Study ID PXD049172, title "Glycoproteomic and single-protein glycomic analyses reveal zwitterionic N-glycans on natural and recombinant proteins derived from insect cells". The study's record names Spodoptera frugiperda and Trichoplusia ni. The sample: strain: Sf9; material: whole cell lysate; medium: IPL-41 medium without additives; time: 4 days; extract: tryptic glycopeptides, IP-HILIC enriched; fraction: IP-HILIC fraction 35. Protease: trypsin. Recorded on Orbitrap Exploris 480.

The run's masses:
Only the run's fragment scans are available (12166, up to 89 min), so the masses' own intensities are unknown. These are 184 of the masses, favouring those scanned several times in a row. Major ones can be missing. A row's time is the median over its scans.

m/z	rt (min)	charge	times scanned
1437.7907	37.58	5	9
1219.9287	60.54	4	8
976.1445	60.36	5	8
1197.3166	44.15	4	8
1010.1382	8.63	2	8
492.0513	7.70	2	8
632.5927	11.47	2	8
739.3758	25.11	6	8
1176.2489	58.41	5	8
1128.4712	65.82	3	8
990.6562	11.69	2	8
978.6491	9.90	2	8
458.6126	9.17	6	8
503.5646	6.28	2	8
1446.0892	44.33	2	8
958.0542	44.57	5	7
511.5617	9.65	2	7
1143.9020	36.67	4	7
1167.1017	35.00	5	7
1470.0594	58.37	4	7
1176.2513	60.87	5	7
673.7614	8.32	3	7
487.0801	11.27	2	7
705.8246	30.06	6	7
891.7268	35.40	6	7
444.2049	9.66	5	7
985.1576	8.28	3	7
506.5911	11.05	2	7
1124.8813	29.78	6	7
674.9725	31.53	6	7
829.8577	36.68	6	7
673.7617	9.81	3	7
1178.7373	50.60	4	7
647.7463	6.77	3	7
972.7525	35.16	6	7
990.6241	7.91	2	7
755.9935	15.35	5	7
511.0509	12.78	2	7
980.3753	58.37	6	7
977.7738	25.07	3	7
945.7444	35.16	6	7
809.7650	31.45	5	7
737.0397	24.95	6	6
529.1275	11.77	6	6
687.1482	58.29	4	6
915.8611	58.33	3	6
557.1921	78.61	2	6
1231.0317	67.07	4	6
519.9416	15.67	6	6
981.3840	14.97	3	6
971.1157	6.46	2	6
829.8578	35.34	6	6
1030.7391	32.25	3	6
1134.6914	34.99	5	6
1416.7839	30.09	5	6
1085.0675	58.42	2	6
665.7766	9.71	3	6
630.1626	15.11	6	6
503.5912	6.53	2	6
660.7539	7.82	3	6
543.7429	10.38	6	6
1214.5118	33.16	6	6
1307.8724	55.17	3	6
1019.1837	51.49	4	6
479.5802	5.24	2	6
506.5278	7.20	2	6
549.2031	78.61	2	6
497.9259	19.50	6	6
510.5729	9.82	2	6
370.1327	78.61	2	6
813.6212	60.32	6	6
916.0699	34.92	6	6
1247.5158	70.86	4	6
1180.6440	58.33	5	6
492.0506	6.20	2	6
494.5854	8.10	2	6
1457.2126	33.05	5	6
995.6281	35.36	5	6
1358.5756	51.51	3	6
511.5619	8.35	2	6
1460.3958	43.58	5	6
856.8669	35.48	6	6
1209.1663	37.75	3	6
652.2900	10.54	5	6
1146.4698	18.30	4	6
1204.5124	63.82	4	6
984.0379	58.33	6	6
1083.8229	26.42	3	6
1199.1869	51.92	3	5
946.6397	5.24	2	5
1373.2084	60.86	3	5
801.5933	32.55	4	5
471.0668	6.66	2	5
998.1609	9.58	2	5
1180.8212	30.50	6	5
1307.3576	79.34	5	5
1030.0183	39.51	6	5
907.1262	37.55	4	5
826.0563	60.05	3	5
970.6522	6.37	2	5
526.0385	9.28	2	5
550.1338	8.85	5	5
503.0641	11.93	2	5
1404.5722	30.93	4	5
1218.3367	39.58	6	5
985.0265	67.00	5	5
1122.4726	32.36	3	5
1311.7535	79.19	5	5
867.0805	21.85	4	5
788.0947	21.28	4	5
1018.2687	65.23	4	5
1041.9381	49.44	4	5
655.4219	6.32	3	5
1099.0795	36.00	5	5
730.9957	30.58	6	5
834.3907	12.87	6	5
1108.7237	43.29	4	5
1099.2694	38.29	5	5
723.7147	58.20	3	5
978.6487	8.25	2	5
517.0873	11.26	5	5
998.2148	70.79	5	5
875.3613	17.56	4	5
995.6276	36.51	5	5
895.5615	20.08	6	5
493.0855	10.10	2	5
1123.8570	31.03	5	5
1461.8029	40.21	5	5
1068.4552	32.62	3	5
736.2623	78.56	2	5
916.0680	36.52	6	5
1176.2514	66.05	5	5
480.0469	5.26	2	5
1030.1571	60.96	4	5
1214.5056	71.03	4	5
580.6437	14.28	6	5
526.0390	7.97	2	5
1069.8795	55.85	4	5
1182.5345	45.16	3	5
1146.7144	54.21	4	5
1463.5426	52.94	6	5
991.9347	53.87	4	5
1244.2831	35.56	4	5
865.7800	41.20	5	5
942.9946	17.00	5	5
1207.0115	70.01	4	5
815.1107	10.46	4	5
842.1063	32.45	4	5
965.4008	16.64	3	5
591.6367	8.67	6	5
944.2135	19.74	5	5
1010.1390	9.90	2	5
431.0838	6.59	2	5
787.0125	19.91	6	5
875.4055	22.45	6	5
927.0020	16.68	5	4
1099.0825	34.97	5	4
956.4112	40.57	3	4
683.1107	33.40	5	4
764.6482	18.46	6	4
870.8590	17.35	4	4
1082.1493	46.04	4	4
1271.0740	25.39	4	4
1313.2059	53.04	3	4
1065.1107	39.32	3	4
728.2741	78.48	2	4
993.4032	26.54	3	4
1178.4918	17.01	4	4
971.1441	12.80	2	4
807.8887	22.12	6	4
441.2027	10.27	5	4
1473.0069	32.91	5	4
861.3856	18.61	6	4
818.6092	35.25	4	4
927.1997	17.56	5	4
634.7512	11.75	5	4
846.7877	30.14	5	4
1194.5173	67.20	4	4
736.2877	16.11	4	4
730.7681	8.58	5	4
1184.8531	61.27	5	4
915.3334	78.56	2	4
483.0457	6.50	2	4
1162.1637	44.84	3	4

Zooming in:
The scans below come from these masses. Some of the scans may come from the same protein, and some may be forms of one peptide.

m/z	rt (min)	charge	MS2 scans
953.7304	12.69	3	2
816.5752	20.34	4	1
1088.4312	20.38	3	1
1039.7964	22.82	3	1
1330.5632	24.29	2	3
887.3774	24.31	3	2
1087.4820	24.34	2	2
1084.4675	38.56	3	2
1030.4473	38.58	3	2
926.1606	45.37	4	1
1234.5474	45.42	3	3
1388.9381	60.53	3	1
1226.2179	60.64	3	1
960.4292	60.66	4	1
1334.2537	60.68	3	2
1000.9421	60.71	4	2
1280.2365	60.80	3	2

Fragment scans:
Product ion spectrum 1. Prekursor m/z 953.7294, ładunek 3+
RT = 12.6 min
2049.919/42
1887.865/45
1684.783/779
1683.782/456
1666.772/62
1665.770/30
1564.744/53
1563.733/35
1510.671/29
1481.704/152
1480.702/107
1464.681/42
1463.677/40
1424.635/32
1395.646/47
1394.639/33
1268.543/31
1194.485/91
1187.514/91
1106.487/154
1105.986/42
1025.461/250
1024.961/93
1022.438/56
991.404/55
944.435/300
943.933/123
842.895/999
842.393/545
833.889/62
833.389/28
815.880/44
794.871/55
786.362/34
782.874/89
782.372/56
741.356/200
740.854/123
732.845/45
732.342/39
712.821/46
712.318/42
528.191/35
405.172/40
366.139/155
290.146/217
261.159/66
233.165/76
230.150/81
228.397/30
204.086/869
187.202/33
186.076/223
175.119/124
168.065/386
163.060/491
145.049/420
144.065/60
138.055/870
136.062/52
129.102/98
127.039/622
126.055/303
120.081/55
Suggested sequence: FLTKGDN(HexNAc2Hex6)NSVDDR, strong
From: Signal peptidase complex catalytic subunit SEC11 (LOC118268163, A0A9R0D330)
Peak annotations: 175.119: y1+ +R | 290.146: y2+ +D | 405.172: y3+ +D | 991.404: y9+ | 261.159: b2+ +FL | 233.165: a2+ | 138.055: oxonium HexNAc fragment | 144.065: oxonium HexNAc fragment | 168.065: oxonium HexNAc-2H2O | 186.076: oxonium HexNAc-H2O | 204.086: oxonium HexNAc | 366.139: oxonium HexHexNAc | 528.191: oxonium Hex2HexNAc | 740.854: Y0++ | 842.393: Y1++ | 943.933: Y2++ | 1024.961: Y3++ | 1105.986: Y4++ | 1480.702: Y0+ | 1683.782: Y1+ | 230.150: TK internal | 120.081: immonium F | 741.356: Y0++ isotope | 842.895: Y1++ isotope | 1481.704: Y0+ isotope | 1684.783: Y1+ isotope

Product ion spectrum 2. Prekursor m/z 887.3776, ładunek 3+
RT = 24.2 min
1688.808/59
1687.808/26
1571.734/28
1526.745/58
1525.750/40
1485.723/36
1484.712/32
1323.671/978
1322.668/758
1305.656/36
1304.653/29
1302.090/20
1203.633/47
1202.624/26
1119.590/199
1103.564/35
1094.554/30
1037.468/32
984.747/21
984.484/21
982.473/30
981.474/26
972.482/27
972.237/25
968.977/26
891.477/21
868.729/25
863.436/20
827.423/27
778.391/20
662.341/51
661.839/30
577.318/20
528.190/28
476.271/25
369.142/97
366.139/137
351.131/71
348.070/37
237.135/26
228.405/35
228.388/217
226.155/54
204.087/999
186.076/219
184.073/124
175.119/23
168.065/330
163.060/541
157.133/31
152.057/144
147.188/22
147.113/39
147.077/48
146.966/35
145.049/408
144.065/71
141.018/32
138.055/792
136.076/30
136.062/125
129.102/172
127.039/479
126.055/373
Suggested sequence: LDISN(HexNAc2Hex7)TSIEK, strong
From: SFRICE_040026 (SFRICE_040026, A0A2H1WNK9)
Peak annotations: 147.113: y1+ +K | 476.271: y4+ +SIE | 577.318: y5+ +T | 778.391: y7+ +SN | 891.477: y8+ +I | 129.102: y1-H2O+ | 138.055: oxonium HexNAc fragment | 144.065: oxonium HexNAc fragment | 168.065: oxonium HexNAc-2H2O | 186.076: oxonium HexNAc-H2O | 204.087: oxonium HexNAc | 366.139: oxonium HexHexNAc | 528.190: oxonium Hex2HexNAc | 661.839: Y1++ | 1119.590: Y0+ | 1322.668: Y1+ | 1525.750: Y2+ | 1687.808: Y3+ | 1323.671: Y1+ isotope | 1526.745: Y2+ isotope

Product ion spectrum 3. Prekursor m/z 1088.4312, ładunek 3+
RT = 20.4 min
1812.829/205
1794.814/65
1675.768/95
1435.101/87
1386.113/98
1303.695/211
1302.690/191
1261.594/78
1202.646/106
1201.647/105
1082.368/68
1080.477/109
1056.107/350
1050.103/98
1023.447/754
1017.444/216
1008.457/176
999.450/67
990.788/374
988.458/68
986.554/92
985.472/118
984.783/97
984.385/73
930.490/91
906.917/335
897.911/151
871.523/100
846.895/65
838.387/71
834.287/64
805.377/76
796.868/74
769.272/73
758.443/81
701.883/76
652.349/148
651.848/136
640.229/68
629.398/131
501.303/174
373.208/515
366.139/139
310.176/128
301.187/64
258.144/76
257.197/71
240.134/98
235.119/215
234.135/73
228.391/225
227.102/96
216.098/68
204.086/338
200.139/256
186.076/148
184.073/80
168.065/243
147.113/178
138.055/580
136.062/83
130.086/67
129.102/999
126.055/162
Suggested sequence: AKTGS(ph)DEES(ph)DQS(ph)EEEVTNTDLEKKPEK, strong
From: ATP-dependent RNA helicase (LOC118276441, A0A9R0DEZ9)
Peak annotations: 147.113: y1+ +K | 373.208: y3+ +PE | 501.303: y4+ +K | 629.398: y5+ +K | 758.443: y6+ +E | 871.523: y7+ +L | 986.554: y8+ +D | 1201.647: y10+ +NT | 1302.690: y11+ +T | 651.848: y11++ | 200.139: b2+ +AK | 301.187: b3+ +T | 640.229: b6+ +GS(ph)D | 769.272: b7+ +E | 129.102: y1-H2O+ | 130.086: y1-NH3+ | 258.144: y2-H2O+ | 1082.368: b10-H3PO4+ | 652.349: y11++ isotope | 1202.646: y10+ isotope | 1303.695: y11+ isotope

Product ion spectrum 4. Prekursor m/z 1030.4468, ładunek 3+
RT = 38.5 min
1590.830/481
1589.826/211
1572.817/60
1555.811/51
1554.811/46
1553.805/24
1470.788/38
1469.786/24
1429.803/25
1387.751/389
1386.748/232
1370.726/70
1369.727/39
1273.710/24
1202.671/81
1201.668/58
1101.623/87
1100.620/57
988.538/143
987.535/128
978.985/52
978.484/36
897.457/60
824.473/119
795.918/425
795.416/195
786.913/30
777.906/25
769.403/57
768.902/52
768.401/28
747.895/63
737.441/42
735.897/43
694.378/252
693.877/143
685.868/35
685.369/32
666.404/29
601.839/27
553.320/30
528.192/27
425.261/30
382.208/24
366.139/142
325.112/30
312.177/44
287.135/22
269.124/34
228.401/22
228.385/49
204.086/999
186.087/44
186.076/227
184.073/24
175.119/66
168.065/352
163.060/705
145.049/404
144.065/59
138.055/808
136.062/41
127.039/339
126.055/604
Suggested sequence: N(HexNAc2Hex8)ATLYSALQLHR, strong
From: Prominin-like protein isoform X1 (LOC118264558, A0A9R0E8B7)
Peak annotations: 175.119: y1+ +R | 312.177: y2+ +H | 425.261: y3+ +L | 553.320: y4+ +Q | 666.404: y5+ +L | 737.441: y6+ +A | 824.473: y7+ +S | 987.535: y8+ +Y | 1100.620: y9+ +L | 1201.668: y10+ +T | 186.087: b2+ +NA | 287.135: b3+ +T | 269.124: b3-H2O+ | 382.208: b4-H2O+ | 138.055: oxonium HexNAc fragment | 144.065: oxonium HexNAc fragment | 168.065: oxonium HexNAc-2H2O | 186.076: oxonium HexNAc-H2O | 204.086: oxonium HexNAc | 366.139: oxonium HexHexNAc | 528.192: oxonium Hex2HexNAc | 693.877: Y0++ | 795.416: Y1++ | 1386.748: Y0+ | 1589.826: Y1+ | 988.538: y8+ isotope | 1202.671: y10+ isotope | 1387.751: Y0+ isotope

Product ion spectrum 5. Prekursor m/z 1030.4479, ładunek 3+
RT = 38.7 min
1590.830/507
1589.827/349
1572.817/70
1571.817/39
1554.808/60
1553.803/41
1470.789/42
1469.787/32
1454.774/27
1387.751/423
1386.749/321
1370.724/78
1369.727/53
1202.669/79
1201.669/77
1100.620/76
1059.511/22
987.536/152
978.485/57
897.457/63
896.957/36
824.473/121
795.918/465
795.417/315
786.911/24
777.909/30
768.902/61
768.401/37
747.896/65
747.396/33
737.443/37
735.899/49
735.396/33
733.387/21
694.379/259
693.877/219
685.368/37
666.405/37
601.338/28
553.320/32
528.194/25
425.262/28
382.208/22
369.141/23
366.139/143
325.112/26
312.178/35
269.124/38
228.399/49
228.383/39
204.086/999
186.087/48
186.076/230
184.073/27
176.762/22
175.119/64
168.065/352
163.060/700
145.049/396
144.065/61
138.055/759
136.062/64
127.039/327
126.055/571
Suggested sequence: N(HexNAc2Hex8)ATLYSALQLHR, strong
From: Prominin-like protein isoform X1 (LOC118264558, A0A9R0E8B7)
Peak annotations: 175.119: y1+ +R | 312.178: y2+ +H | 425.262: y3+ +L | 553.320: y4+ +Q | 666.405: y5+ +L | 737.443: y6+ +A | 824.473: y7+ +S | 987.536: y8+ +Y | 1100.620: y9+ +L | 1201.669: y10+ +T | 601.338: y10++ | 186.087: b2+ +NA | 269.124: b3-H2O+ | 382.208: b4-H2O+ | 138.055: oxonium HexNAc fragment | 144.065: oxonium HexNAc fragment | 168.065: oxonium HexNAc-2H2O | 186.076: oxonium HexNAc-H2O | 204.086: oxonium HexNAc | 366.139: oxonium HexHexNAc | 528.194: oxonium Hex2HexNAc | 693.877: Y0++ | 795.417: Y1++ | 896.957: Y2++ | 1386.749: Y0+ | 1589.827: Y1+ | 694.379: Y0++ isotope | 795.918: Y1++ isotope | 897.457: Y2++ isotope | 1202.669: y10+ isotope | 1387.751: Y0+ isotope | 1590.830: Y1+ isotope

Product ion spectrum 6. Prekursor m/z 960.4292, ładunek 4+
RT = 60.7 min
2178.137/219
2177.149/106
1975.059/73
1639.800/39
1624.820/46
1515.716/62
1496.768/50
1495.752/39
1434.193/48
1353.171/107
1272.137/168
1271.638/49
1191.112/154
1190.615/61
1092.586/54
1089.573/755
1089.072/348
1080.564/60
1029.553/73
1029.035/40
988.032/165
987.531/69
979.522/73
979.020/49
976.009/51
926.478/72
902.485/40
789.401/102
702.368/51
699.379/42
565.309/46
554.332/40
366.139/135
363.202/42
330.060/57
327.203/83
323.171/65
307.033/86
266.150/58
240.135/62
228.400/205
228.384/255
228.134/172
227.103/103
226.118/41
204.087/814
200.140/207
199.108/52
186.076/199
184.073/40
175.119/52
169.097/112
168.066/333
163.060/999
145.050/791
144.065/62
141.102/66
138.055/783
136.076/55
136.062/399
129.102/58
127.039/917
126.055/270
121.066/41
Suggested sequence: NLVNLQYLN(HexNAc2Hex9)ISHNYIR, strong
From: SFRICE_040026 (SFRICE_040026, A0A2H1WNK9)
Peak annotations: 175.119: y1+ +R | 565.309: y4+ +NYI | 702.368: y5+ +H | 789.401: y6+ +S | 902.485: y7+ +I | 228.134: b2+ +NL | 327.203: b3+ +V | 554.332: b5+ +NL | 200.140: a2+ | 138.055: oxonium HexNAc fragment | 144.065: oxonium HexNAc fragment | 168.066: oxonium HexNAc-2H2O | 186.076: oxonium HexNAc-H2O | 204.087: oxonium HexNAc | 366.139: oxonium HexHexNAc | 987.531: Y0++ | 1089.072: Y1++ | 1190.615: Y2++ | 1271.638: Y3++ | 2177.149: Y1+ | 136.076: immonium Y | 1089.573: Y1++ isotope | 1191.112: Y2++ isotope | 2178.137: Y1+ isotope

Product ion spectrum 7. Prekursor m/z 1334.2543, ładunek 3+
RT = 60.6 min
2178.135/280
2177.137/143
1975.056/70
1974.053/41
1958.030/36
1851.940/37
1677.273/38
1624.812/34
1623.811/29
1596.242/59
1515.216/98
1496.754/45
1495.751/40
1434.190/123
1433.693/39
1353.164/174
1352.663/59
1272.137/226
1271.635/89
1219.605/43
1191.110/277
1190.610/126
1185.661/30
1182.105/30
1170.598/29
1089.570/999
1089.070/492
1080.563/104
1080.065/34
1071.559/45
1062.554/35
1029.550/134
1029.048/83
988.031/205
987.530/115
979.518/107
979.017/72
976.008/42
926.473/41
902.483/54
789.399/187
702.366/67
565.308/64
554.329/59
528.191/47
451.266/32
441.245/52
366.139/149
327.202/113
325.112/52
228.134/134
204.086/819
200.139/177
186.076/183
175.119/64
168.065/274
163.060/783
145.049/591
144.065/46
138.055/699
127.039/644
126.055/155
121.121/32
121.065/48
Suggested sequence: NLVNLQYLN(HexNAc2Hex10)ISHNYIR, strong
From: SFRICE_040026 (SFRICE_040026, A0A2H1WNK9)
Peak annotations: 175.119: y1+ +R | 451.266: y3+ +YI | 565.308: y4+ +N | 702.366: y5+ +H | 789.399: y6+ +S | 902.483: y7+ +I | 228.134: b2+ +NL | 327.202: b3+ +V | 441.245: b4+ +N | 554.329: b5+ +L | 1185.661: b10+ | 200.139: a2+ | 138.055: oxonium HexNAc fragment | 144.065: oxonium HexNAc fragment | 168.065: oxonium HexNAc-2H2O | 186.076: oxonium HexNAc-H2O | 204.086: oxonium HexNAc | 366.139: oxonium HexHexNAc | 528.191: oxonium Hex2HexNAc | 987.530: Y0++ | 1089.070: Y1++ | 1190.610: Y2++ | 1271.635: Y3++ | 1352.663: Y4++ | 1433.693: Y5++ | 1974.053: Y0+ | 2177.137: Y1+ | 988.031: Y0++ isotope | 1089.570: Y1++ isotope | 1191.110: Y2++ isotope | 1272.137: Y3++ isotope | 1353.164: Y4++ isotope | 1434.190: Y5++ isotope | 1975.056: Y0+ isotope | 2178.135: Y1+ isotope

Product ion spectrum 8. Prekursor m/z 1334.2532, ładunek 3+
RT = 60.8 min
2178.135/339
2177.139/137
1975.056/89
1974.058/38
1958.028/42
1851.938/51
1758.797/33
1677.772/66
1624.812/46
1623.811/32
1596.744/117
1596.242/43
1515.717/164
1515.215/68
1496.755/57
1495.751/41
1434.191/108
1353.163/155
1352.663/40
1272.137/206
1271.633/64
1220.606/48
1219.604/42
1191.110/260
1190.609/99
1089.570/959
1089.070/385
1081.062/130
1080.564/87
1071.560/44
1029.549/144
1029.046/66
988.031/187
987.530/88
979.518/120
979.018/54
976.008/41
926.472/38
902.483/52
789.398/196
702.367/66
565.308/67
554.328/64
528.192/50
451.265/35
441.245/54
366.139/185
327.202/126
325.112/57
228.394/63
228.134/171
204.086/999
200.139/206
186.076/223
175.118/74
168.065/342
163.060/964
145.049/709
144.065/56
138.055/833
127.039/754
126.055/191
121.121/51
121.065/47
Suggested sequence: NLVNLQYLN(HexNAc2Hex10)ISHNYIR, strong
From: SFRICE_040026 (SFRICE_040026, A0A2H1WNK9)
Peak annotations: 175.118: y1+ +R | 451.265: y3+ +YI | 565.308: y4+ +N | 702.367: y5+ +H | 789.398: y6+ +S | 902.483: y7+ +I | 228.134: b2+ +NL | 327.202: b3+ +V | 441.245: b4+ +N | 554.328: b5+ +L | 200.139: a2+ | 138.055: oxonium HexNAc fragment | 144.065: oxonium HexNAc fragment | 168.065: oxonium HexNAc-2H2O | 186.076: oxonium HexNAc-H2O | 204.086: oxonium HexNAc | 366.139: oxonium HexHexNAc | 528.192: oxonium Hex2HexNAc | 987.530: Y0++ | 1089.070: Y1++ | 1190.609: Y2++ | 1271.633: Y3++ | 1352.663: Y4++ | 1974.058: Y0+ | 2177.139: Y1+ | 988.031: Y0++ isotope | 1089.570: Y1++ isotope | 1191.110: Y2++ isotope | 2178.135: Y1+ isotope

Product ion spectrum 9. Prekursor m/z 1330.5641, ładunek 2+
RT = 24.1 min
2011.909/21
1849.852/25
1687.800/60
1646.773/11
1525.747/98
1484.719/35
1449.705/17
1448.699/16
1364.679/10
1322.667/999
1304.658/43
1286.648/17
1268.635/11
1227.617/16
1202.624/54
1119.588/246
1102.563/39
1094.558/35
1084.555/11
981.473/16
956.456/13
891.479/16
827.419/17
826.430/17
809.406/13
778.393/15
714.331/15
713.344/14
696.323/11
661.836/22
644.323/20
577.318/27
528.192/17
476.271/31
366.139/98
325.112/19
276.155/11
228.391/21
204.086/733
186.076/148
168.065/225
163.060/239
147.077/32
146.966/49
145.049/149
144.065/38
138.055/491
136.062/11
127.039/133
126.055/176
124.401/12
Suggested sequence: LDISN(HexNAc2Hex7)TSIEK, strong
From: SFRICE_040026 (SFRICE_040026, A0A2H1WNK9)
Peak annotations: 276.155: y2+ +EK | 476.271: y4+ +SI | 577.318: y5+ +T | 778.393: y7+ +SN | 891.479: y8+ +I | 644.323: b6+ | 713.344: b7-H2O+ | 714.331: b7-NH3+ | 826.430: b8-H2O+ | 827.419: b8-NH3+ | 956.456: b9-NH3+ | 138.055: oxonium HexNAc fragment | 144.065: oxonium HexNAc fragment | 168.065: oxonium HexNAc-2H2O | 186.076: oxonium HexNAc-H2O | 204.086: oxonium HexNAc | 366.139: oxonium HexHexNAc | 528.192: oxonium Hex2HexNAc | 661.836: Y1++ | 1119.588: Y0+ | 1322.667: Y1+ | 1525.747: Y2+ | 1687.800: Y3+ | 1849.852: Y4+ | 2011.909: Y5+

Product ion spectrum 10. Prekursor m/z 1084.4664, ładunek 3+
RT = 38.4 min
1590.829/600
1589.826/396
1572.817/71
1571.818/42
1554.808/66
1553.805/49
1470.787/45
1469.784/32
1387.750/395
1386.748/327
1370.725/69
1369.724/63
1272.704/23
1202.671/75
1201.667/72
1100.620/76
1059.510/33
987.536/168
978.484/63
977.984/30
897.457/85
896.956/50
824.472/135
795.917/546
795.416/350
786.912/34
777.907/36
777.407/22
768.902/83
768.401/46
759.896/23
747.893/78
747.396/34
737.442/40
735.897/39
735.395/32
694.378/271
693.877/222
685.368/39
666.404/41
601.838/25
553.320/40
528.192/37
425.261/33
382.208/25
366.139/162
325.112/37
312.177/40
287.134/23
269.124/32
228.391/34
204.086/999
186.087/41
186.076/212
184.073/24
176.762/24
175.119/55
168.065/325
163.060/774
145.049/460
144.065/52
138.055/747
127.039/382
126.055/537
Suggested sequence: N(HexNAc2Hex9)ATLYSALQLHR, strong
From: Prominin-like protein isoform X1 (LOC118264558, A0A9R0E8B7)
Peak annotations: 175.119: y1+ +R | 312.177: y2+ +H | 425.261: y3+ +L | 553.320: y4+ +Q | 666.404: y5+ +L | 737.442: y6+ +A | 824.472: y7+ +S | 987.536: y8+ +Y | 1100.620: y9+ +L | 1201.667: y10+ +T | 1272.704: y11+ +A | 186.087: b2+ +NA | 287.134: b3+ +T | 269.124: b3-H2O+ | 382.208: b4-H2O+ | 138.055: oxonium HexNAc fragment | 144.065: oxonium HexNAc fragment | 168.065: oxonium HexNAc-2H2O | 186.076: oxonium HexNAc-H2O | 204.086: oxonium HexNAc | 366.139: oxonium HexHexNAc | 528.192: oxonium Hex2HexNAc | 693.877: Y0++ | 795.416: Y1++ | 896.956: Y2++ | 977.984: Y3++ | 1386.748: Y0+ | 1589.826: Y1+ | 694.378: Y0++ isotope | 795.917: Y1++ isotope | 897.457: Y2++ isotope | 978.484: Y3++ isotope | 1202.671: y10+ isotope | 1387.750: Y0+ isotope | 1590.829: Y1+ isotope

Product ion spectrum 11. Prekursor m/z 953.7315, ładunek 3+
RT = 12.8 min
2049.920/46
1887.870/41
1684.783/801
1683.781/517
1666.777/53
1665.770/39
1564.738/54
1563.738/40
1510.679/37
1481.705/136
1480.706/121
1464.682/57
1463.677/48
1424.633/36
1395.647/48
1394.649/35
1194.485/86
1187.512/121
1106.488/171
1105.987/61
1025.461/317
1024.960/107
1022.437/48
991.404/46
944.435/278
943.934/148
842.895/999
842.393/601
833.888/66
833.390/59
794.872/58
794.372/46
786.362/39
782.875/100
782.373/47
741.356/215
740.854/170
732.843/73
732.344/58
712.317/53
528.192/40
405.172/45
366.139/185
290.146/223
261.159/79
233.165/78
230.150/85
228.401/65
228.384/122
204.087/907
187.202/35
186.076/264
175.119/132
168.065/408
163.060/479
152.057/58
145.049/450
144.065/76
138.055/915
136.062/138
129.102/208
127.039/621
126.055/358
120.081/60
Suggested sequence: FLTKGDN(HexNAc2Hex6)NSVDDR, strong
From: Signal peptidase complex catalytic subunit SEC11 (LOC118268163, A0A9R0D330)
Peak annotations: 175.119: y1+ +R | 290.146: y2+ +D | 405.172: y3+ +D | 991.404: y9+ | 261.159: b2+ +FL | 233.165: a2+ | 138.055: oxonium HexNAc fragment | 144.065: oxonium HexNAc fragment | 168.065: oxonium HexNAc-2H2O | 186.076: oxonium HexNAc-H2O | 204.087: oxonium HexNAc | 366.139: oxonium HexHexNAc | 528.192: oxonium Hex2HexNAc | 740.854: Y0++ | 842.393: Y1++ | 943.934: Y2++ | 1024.960: Y3++ | 1105.987: Y4++ | 1480.706: Y0+ | 1683.781: Y1+ | 230.150: TK internal | 120.081: immonium F | 741.356: Y0++ isotope | 842.895: Y1++ isotope | 944.435: Y2++ isotope | 1481.705: Y0+ isotope | 1684.783: Y1+ isotope

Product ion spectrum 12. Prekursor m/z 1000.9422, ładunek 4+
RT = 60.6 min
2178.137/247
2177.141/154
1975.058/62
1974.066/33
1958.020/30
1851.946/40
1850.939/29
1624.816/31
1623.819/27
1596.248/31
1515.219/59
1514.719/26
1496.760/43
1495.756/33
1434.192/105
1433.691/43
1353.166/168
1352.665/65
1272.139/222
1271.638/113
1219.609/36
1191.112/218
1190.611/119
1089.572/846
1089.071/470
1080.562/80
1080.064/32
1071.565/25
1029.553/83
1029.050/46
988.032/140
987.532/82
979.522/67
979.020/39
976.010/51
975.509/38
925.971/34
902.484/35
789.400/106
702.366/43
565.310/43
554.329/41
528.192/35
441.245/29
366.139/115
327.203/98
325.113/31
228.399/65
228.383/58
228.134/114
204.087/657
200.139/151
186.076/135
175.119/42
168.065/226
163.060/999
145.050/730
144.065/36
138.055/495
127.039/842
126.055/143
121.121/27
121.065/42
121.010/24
Suggested sequence: NLVNLQYLN(HexNAc2Hex10)ISHNYIR, strong
From: SFRICE_040026 (SFRICE_040026, A0A2H1WNK9)
Peak annotations: 175.119: y1+ +R | 565.310: y4+ +NYI | 702.366: y5+ +H | 789.400: y6+ +S | 902.484: y7+ +I | 228.134: b2+ +NL | 327.203: b3+ +V | 441.245: b4+ +N | 554.329: b5+ +L | 200.139: a2+ | 138.055: oxonium HexNAc fragment | 144.065: oxonium HexNAc fragment | 168.065: oxonium HexNAc-2H2O | 186.076: oxonium HexNAc-H2O | 204.087: oxonium HexNAc | 366.139: oxonium HexHexNAc | 528.192: oxonium Hex2HexNAc | 987.532: Y0++ | 1089.071: Y1++ | 1190.611: Y2++ | 1271.638: Y3++ | 1352.665: Y4++ | 1433.691: Y5++ | 1974.066: Y0+ | 2177.141: Y1+ | 988.032: Y0++ isotope | 1089.572: Y1++ isotope | 1191.112: Y2++ isotope | 1272.139: Y3++ isotope | 1353.166: Y4++ isotope | 1434.192: Y5++ isotope | 1975.058: Y0+ isotope | 2178.137: Y1+ isotope

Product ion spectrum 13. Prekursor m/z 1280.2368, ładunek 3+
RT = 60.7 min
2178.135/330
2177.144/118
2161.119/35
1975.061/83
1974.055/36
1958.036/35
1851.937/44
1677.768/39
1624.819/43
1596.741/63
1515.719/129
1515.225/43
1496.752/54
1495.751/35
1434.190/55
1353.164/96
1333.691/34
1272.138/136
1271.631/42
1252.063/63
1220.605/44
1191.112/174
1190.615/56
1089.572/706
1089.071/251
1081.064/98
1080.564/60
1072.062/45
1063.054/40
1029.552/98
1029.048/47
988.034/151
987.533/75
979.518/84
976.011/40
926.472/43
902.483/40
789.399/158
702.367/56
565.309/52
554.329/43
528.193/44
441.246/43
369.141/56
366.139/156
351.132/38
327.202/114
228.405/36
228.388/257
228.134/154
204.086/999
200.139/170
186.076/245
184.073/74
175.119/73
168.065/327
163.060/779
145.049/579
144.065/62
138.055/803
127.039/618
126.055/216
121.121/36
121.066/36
Suggested sequence: NLVNLQYLN(HexNAc2Hex9)ISHNYIR, strong
From: SFRICE_040026 (SFRICE_040026, A0A2H1WNK9)
Peak annotations: 175.119: y1+ +R | 565.309: y4+ +NYI | 702.367: y5+ +H | 789.399: y6+ +S | 902.483: y7+ +I | 228.134: b2+ +NL | 327.202: b3+ +V | 441.246: b4+ +N | 554.329: b5+ +L | 200.139: a2+ | 138.055: oxonium HexNAc fragment | 144.065: oxonium HexNAc fragment | 168.065: oxonium HexNAc-2H2O | 186.076: oxonium HexNAc-H2O | 204.086: oxonium HexNAc | 366.139: oxonium HexHexNAc | 528.193: oxonium Hex2HexNAc | 987.533: Y0++ | 1089.071: Y1++ | 1190.615: Y2++ | 1271.631: Y3++ | 1974.055: Y0+ | 2177.144: Y1+ | 988.034: Y0++ isotope | 1975.061: Y0+ isotope

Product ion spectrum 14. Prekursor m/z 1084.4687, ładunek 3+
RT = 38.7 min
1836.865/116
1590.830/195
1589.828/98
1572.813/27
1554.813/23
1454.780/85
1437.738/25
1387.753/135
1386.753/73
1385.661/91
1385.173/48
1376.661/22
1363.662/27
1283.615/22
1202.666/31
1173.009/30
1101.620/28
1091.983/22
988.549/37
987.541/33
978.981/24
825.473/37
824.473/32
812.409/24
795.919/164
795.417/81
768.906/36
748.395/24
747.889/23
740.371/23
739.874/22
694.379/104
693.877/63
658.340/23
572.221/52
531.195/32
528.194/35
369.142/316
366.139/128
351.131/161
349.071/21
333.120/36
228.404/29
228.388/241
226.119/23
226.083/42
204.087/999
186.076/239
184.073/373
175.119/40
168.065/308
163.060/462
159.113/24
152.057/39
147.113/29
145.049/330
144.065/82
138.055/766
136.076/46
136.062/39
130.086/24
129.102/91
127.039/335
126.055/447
Suggested sequence: N(HexNAc2Hex9)ATLYSALQLHR, strong
From: Prominin-like protein isoform X1 (LOC118264558, A0A9R0E8B7)
Peak annotations: 175.119: y1+ +R | 824.473: y7+ | 987.541: y8+ +Y | 138.055: oxonium HexNAc fragment | 144.065: oxonium HexNAc fragment | 168.065: oxonium HexNAc-2H2O | 186.076: oxonium HexNAc-H2O | 204.087: oxonium HexNAc | 366.139: oxonium HexHexNAc | 528.194: oxonium Hex2HexNAc | 693.877: Y0++ | 795.417: Y1++ | 1386.753: Y0+ | 1589.828: Y1+ | 136.076: immonium Y | 694.379: Y0++ isotope | 988.549: y8+ isotope

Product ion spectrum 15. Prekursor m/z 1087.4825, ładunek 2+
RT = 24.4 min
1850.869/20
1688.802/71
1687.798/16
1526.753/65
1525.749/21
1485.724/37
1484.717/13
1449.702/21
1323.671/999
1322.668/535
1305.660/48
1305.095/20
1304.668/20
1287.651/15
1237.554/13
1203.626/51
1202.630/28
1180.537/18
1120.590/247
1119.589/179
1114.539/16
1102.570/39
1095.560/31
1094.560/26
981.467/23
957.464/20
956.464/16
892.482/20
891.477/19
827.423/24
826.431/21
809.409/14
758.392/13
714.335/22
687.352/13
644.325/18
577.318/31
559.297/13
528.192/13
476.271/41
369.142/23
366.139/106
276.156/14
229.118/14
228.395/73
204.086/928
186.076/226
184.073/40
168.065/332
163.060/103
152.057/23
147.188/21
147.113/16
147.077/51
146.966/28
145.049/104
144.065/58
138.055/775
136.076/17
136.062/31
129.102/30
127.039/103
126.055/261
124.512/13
Suggested sequence: LDISN(HexNAc2Hex4)TSIEK, strong
From: SFRICE_040026 (SFRICE_040026, A0A2H1WNK9)
Peak annotations: 147.113: y1+ +K | 276.156: y2+ +E | 476.271: y4+ +SI | 577.318: y5+ +T | 891.477: y8+ +ISN | 229.118: b2+ +LD | 644.325: b6+ | 129.102: y1-H2O+ | 714.335: b7-NH3+ | 826.431: b8-H2O+ | 956.464: b9-NH3+ | 138.055: oxonium HexNAc fragment | 144.065: oxonium HexNAc fragment | 168.065: oxonium HexNAc-2H2O | 186.076: oxonium HexNAc-H2O | 204.086: oxonium HexNAc | 366.139: oxonium HexHexNAc | 528.192: oxonium Hex2HexNAc | 1119.589: Y0+ | 1322.668: Y1+ | 1525.749: Y2+ | 1687.798: Y3+ | 892.482: y8+ isotope | 1120.590: Y0+ isotope

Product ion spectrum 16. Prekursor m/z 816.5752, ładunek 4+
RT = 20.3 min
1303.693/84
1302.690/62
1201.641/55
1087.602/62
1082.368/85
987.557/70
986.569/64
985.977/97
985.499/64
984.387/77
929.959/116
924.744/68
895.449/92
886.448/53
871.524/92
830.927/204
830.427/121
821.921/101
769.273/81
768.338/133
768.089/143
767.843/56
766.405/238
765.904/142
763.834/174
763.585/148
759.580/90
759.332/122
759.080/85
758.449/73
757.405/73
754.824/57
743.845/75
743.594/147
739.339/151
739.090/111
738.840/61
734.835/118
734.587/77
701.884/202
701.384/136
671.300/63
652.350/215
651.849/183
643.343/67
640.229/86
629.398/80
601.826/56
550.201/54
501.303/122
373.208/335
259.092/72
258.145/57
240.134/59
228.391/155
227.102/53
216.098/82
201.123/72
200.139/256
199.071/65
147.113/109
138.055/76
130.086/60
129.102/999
The same neutral mass as scan 3, at another charge and at about the same time. Recurring here: that scan's y1+, y3+, y4+, y5+, y7+, y10+, y11+ and y11++.
Suggested sequence: AKTGS(ph)DEES(ph)DQS(ph)EEEVTNTDLEKKPEK, moderate; or AKT(ph)GSDEES(ph)DQS(ph)EEEVTNTDLEKKPEK, very weak
From: ATP-dependent RNA helicase (LOC118276441, A0A9R0DEZ9)
Peak annotations, taking the likeliest candidate: 147.113: y1+ +K | 373.208: y3+ +PE | 501.303: y4+ +K | 629.398: y5+ +K | 871.524: y7+ +LE | 1087.602: y9+ +TD | 1201.641: y10+ +N | 1302.690: y11+ +T | 651.849: y11++ | 701.384: y12++ +V | 765.904: y13++ +E | 830.427: y14++ +E | 200.139: b2+ +AK | 640.229: b6+ | 769.273: b7+ +E | 129.102: y1-H2O+ | 130.086: y1-NH3+ | 258.145: y2-H2O+ | 671.300: b7-H3PO4+ | 1082.368: b10-H3PO4+ | 652.350: y11++ isotope | 701.884: y12++ isotope | 766.405: y13++ isotope | 830.927: y14++ isotope | 1303.693: y11+ isotope

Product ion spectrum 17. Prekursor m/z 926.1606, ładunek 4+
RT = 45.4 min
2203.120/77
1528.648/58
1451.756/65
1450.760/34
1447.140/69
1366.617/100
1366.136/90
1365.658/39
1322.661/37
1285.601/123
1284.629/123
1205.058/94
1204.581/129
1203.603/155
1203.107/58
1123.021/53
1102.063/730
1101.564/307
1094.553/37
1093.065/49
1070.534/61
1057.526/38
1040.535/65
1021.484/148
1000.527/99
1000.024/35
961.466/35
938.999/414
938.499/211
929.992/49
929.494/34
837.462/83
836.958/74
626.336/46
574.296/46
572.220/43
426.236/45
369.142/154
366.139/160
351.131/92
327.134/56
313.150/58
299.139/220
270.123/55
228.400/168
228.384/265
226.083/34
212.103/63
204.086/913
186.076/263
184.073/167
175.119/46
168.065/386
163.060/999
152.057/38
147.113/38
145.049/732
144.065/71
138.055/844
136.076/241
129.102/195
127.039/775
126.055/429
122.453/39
Suggested sequence: not identified

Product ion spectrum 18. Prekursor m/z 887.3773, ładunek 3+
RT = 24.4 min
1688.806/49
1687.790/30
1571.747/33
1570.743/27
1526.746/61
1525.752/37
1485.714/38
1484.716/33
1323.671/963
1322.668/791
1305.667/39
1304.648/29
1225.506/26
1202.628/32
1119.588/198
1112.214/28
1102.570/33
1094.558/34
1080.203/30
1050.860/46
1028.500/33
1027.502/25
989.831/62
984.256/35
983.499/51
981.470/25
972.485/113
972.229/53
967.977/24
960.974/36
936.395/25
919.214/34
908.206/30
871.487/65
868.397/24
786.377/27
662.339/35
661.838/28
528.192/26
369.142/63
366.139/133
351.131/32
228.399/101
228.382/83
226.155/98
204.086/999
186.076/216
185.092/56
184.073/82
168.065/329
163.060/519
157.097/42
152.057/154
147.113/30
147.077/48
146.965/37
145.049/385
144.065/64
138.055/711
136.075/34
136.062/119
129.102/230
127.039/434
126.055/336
Suggested sequence: unidentified

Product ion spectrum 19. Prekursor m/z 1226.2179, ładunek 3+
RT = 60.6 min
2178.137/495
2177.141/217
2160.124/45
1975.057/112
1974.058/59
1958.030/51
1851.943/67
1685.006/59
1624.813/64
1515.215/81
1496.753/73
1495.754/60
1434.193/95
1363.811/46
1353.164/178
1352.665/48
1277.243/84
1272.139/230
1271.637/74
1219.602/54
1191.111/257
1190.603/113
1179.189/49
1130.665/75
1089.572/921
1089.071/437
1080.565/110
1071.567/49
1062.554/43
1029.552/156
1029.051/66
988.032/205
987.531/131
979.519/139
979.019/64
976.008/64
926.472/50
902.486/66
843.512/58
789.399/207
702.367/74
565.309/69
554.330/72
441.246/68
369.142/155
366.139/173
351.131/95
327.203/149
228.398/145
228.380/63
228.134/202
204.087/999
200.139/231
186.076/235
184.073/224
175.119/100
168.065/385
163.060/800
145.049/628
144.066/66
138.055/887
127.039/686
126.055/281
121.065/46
Suggested sequence: NLVNLQYLN(HexNAc2Hex8)ISHNYIR, strong
From: SFRICE_040026 (SFRICE_040026, A0A2H1WNK9)
Peak annotations: 175.119: y1+ +R | 565.309: y4+ +NYI | 702.367: y5+ +H | 789.399: y6+ +S | 902.486: y7+ +I | 228.134: b2+ +NL | 327.203: b3+ +V | 441.246: b4+ +N | 554.330: b5+ +L | 200.139: a2+ | 138.055: oxonium HexNAc fragment | 144.066: oxonium HexNAc fragment | 168.065: oxonium HexNAc-2H2O | 186.076: oxonium HexNAc-H2O | 204.087: oxonium HexNAc | 366.139: oxonium HexHexNAc | 987.531: Y0++ | 1089.071: Y1++ | 1190.603: Y2++ | 1271.637: Y3++ | 1352.665: Y4++ | 1974.058: Y0+ | 2177.141: Y1+ | 988.032: Y0++ isotope | 1089.572: Y1++ isotope | 1191.111: Y2++ isotope | 1975.057: Y0+ isotope | 2178.137: Y1+ isotope

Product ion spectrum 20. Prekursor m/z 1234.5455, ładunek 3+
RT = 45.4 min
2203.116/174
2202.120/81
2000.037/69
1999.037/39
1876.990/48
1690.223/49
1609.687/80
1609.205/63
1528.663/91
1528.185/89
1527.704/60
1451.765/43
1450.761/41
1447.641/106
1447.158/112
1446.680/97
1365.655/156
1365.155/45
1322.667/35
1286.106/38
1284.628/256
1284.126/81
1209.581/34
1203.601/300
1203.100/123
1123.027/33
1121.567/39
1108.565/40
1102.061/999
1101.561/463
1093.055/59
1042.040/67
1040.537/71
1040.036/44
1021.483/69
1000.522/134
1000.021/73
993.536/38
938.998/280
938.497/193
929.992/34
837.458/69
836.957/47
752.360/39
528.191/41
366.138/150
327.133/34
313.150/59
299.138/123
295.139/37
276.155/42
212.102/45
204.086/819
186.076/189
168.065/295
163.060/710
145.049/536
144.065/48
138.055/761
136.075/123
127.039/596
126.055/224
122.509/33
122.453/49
Suggested sequence: YYPNTIKLDISN(HexNAc2Hex8)TSIEK, strong
From: SFRICE_040026 (SFRICE_040026, A0A2H1WNK9)
Peak annotations: 276.155: y2+ +EK | 836.957: y15++ | 327.133: b2+ +YY | 752.360: b6+ | 993.536: b8+ +KL | 1108.565: b9+ +D | 299.138: a2+ | 138.055: oxonium HexNAc fragment | 144.065: oxonium HexNAc fragment | 168.065: oxonium HexNAc-2H2O | 186.076: oxonium HexNAc-H2O | 204.086: oxonium HexNAc | 366.138: oxonium HexHexNAc | 528.191: oxonium Hex2HexNAc | 1000.021: Y0++ | 1203.100: Y2++ | 1284.126: Y3++ | 1365.155: Y4++ | 1999.037: Y0+ | 2202.120: Y1+ | 295.139: PNT-H2O internal | 313.150: PNT internal | 136.075: immonium Y | 837.458: y15++ isotope | 1000.522: Y0++ isotope | 1203.601: Y2++ isotope | 2000.037: Y0+ isotope | 2203.116: Y1+ isotope

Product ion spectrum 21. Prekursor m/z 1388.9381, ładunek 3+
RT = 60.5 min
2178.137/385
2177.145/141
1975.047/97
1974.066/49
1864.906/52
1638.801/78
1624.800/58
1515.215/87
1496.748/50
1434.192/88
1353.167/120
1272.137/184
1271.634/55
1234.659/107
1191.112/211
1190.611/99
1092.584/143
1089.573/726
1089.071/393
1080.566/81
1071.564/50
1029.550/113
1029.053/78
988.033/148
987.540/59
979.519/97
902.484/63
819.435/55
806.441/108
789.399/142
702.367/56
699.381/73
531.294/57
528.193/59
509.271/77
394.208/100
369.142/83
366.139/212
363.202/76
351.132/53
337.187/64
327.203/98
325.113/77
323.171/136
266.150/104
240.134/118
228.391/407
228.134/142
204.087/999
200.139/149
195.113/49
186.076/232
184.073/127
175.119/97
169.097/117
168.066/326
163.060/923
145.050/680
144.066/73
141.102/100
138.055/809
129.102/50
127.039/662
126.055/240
Suggested sequence: NLVNLQYLN(HexNAc2Hex11)ISHNYIR isolated at M+2, strong
From: SFRICE_040026 (SFRICE_040026, A0A2H1WNK9)
Peak annotations: 175.119: y1+ +R | 702.367: y5+ | 789.399: y6+ +S | 902.484: y7+ +I | 228.134: b2+ +NL | 327.203: b3+ +V | 200.139: a2+ | 138.055: oxonium HexNAc fragment | 144.066: oxonium HexNAc fragment | 168.066: oxonium HexNAc-2H2O | 186.076: oxonium HexNAc-H2O | 204.087: oxonium HexNAc | 366.139: oxonium HexHexNAc | 528.193: oxonium Hex2HexNAc | 1089.071: Y1++ | 1190.611: Y2++ | 1271.634: Y3++ | 1974.066: Y0+ | 2177.145: Y1+ | 1089.573: Y1++ isotope | 1191.112: Y2++ isotope | 1272.137: Y3++ isotope | 2178.137: Y1+ isotope

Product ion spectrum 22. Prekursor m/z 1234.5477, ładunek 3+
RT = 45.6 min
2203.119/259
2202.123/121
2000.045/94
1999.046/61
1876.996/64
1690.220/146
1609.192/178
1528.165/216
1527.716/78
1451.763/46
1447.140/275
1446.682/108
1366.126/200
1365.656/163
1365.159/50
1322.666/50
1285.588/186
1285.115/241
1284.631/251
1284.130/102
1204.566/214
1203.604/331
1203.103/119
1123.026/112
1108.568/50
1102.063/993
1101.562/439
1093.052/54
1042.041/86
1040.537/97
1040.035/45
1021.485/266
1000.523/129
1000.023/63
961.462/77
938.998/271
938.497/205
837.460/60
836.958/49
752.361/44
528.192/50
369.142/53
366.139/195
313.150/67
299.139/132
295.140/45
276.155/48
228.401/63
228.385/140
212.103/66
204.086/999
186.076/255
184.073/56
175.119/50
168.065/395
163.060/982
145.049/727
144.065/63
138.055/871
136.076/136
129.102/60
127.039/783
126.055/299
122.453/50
Suggested sequence: YYPNTIKLDISN(HexNAc2Hex8)TSIEK, strong
From: SFRICE_040026 (SFRICE_040026, A0A2H1WNK9)
Peak annotations: 276.155: y2+ +EK | 836.958: y15++ | 752.361: b6+ | 1108.568: b9+ +KLD | 129.102: y1-H2O+ | 1101.562: y10-H2O+ | 299.139: a2+ | 138.055: oxonium HexNAc fragment | 144.065: oxonium HexNAc fragment | 168.065: oxonium HexNAc-2H2O | 186.076: oxonium HexNAc-H2O | 204.086: oxonium HexNAc | 366.139: oxonium HexHexNAc | 528.192: oxonium Hex2HexNAc | 1000.023: Y0++ | 1203.103: Y2++ | 1284.130: Y3++ | 1365.159: Y4++ | 1999.046: Y0+ | 2202.123: Y1+ | 295.140: PNT-H2O internal | 313.150: PNT internal | 136.076: immonium Y | 837.460: y15++ isotope | 1000.523: Y0++ isotope | 1203.604: Y2++ isotope | 1284.631: Y3++ isotope | 2000.045: Y0+ isotope | 2203.119: Y1+ isotope

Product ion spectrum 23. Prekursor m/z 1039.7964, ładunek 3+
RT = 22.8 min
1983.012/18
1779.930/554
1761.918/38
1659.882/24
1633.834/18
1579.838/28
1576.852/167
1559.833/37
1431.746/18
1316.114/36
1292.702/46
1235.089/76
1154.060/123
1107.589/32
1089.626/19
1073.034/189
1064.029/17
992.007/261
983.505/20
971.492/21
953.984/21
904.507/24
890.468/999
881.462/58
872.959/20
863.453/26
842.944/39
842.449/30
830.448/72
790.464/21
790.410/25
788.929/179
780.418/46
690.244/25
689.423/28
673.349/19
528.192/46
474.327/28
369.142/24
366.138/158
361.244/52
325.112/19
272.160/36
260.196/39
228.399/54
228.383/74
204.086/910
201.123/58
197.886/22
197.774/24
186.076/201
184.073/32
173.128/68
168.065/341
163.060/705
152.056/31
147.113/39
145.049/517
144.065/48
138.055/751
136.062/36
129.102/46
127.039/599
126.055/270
Suggested sequence: KGTNQSITIK with an N-glycan of about 2028 Da, composition not settled, strong
From: NPC intracellular cholesterol transporter 2 (LOC118275433, A0A9R0EPM2)
Peak annotations: 147.113: y1+ +K | 260.196: y2+ +I | 361.244: y3+ +T | 474.327: y4+ +I | 689.423: y6+ +QS | 904.507: y8+ +TN | 129.102: y1-H2O+ | 138.055: oxonium HexNAc fragment | 144.065: oxonium HexNAc fragment | 168.065: oxonium HexNAc-2H2O | 186.076: oxonium HexNAc-H2O | 204.086: oxonium HexNAc | 366.138: oxonium HexHexNAc | 528.192: oxonium Hex2HexNAc | 1089.626: Y0+ | 1292.702: Y1+

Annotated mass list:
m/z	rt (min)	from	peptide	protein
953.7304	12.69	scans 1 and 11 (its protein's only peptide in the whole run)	FLTKGDN(HexNAc2Hex6)NSVDDR	Signal peptidase complex catalytic subunit SEC11 (A0A9R0D330) (rests on one peptide)
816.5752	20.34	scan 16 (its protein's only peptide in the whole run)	AKTGS(ph)DEES(ph)DQS(ph)EEEVTNTDLEKKPEK (site uncertain)	ATP-dependent RNA helicase (A0A9R0DEZ9) (rests on one peptide)
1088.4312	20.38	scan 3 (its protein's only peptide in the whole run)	AKTGS(ph)DEES(ph)DQS(ph)EEEVTNTDLEKKPEK	ATP-dependent RNA helicase (A0A9R0DEZ9) (rests on one peptide)
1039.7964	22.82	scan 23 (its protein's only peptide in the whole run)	KGTNQSITIK with an N-glycan of about 2028 Da, composition not settled	NPC intracellular cholesterol transporter 2 (A0A9R0EPM2) (rests on one peptide)
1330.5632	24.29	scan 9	LDISN(HexNAc2Hex7)TSIEK	SFRICE_040026 (A0A2H1WNK9)
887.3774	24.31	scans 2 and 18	LDISN(HexNAc2Hex7)TSIEK	SFRICE_040026 (A0A2H1WNK9)
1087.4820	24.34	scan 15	LDISN(HexNAc2Hex4)TSIEK	SFRICE_040026 (A0A2H1WNK9)
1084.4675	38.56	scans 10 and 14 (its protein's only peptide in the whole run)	N(HexNAc2Hex9)ATLYSALQLHR	Prominin-like protein isoform X1 (A0A9R0E8B7) (rests on one peptide)
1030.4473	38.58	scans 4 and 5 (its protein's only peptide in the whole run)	N(HexNAc2Hex8)ATLYSALQLHR	Prominin-like protein isoform X1 (A0A9R0E8B7) (rests on one peptide)
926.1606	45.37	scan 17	not assigned	-
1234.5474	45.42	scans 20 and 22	YYPNTIKLDISN(HexNAc2Hex8)TSIEK	SFRICE_040026 (A0A2H1WNK9)
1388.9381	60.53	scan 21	NLVNLQYLN(HexNAc2Hex11)ISHNYIR isolated at M+2	SFRICE_040026 (A0A2H1WNK9)
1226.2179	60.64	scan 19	NLVNLQYLN(HexNAc2Hex8)ISHNYIR	SFRICE_040026 (A0A2H1WNK9)
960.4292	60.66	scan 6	NLVNLQYLN(HexNAc2Hex9)ISHNYIR	SFRICE_040026 (A0A2H1WNK9)
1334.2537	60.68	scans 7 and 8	NLVNLQYLN(HexNAc2Hex10)ISHNYIR	SFRICE_040026 (A0A2H1WNK9)
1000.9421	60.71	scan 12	NLVNLQYLN(HexNAc2Hex10)ISHNYIR	SFRICE_040026 (A0A2H1WNK9)
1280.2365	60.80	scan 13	NLVNLQYLN(HexNAc2Hex9)ISHNYIR	SFRICE_040026 (A0A2H1WNK9)

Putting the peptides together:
- Scans 2, 6, 7, 8, 9, 12, 13, 15, 19, 20, 21 and 22: 3 peptides of SFRICE_040026 (SFRICE_040026, A0A2H1WNK9). These scans cover residues 121-137 and 145-160 of its 938 residues.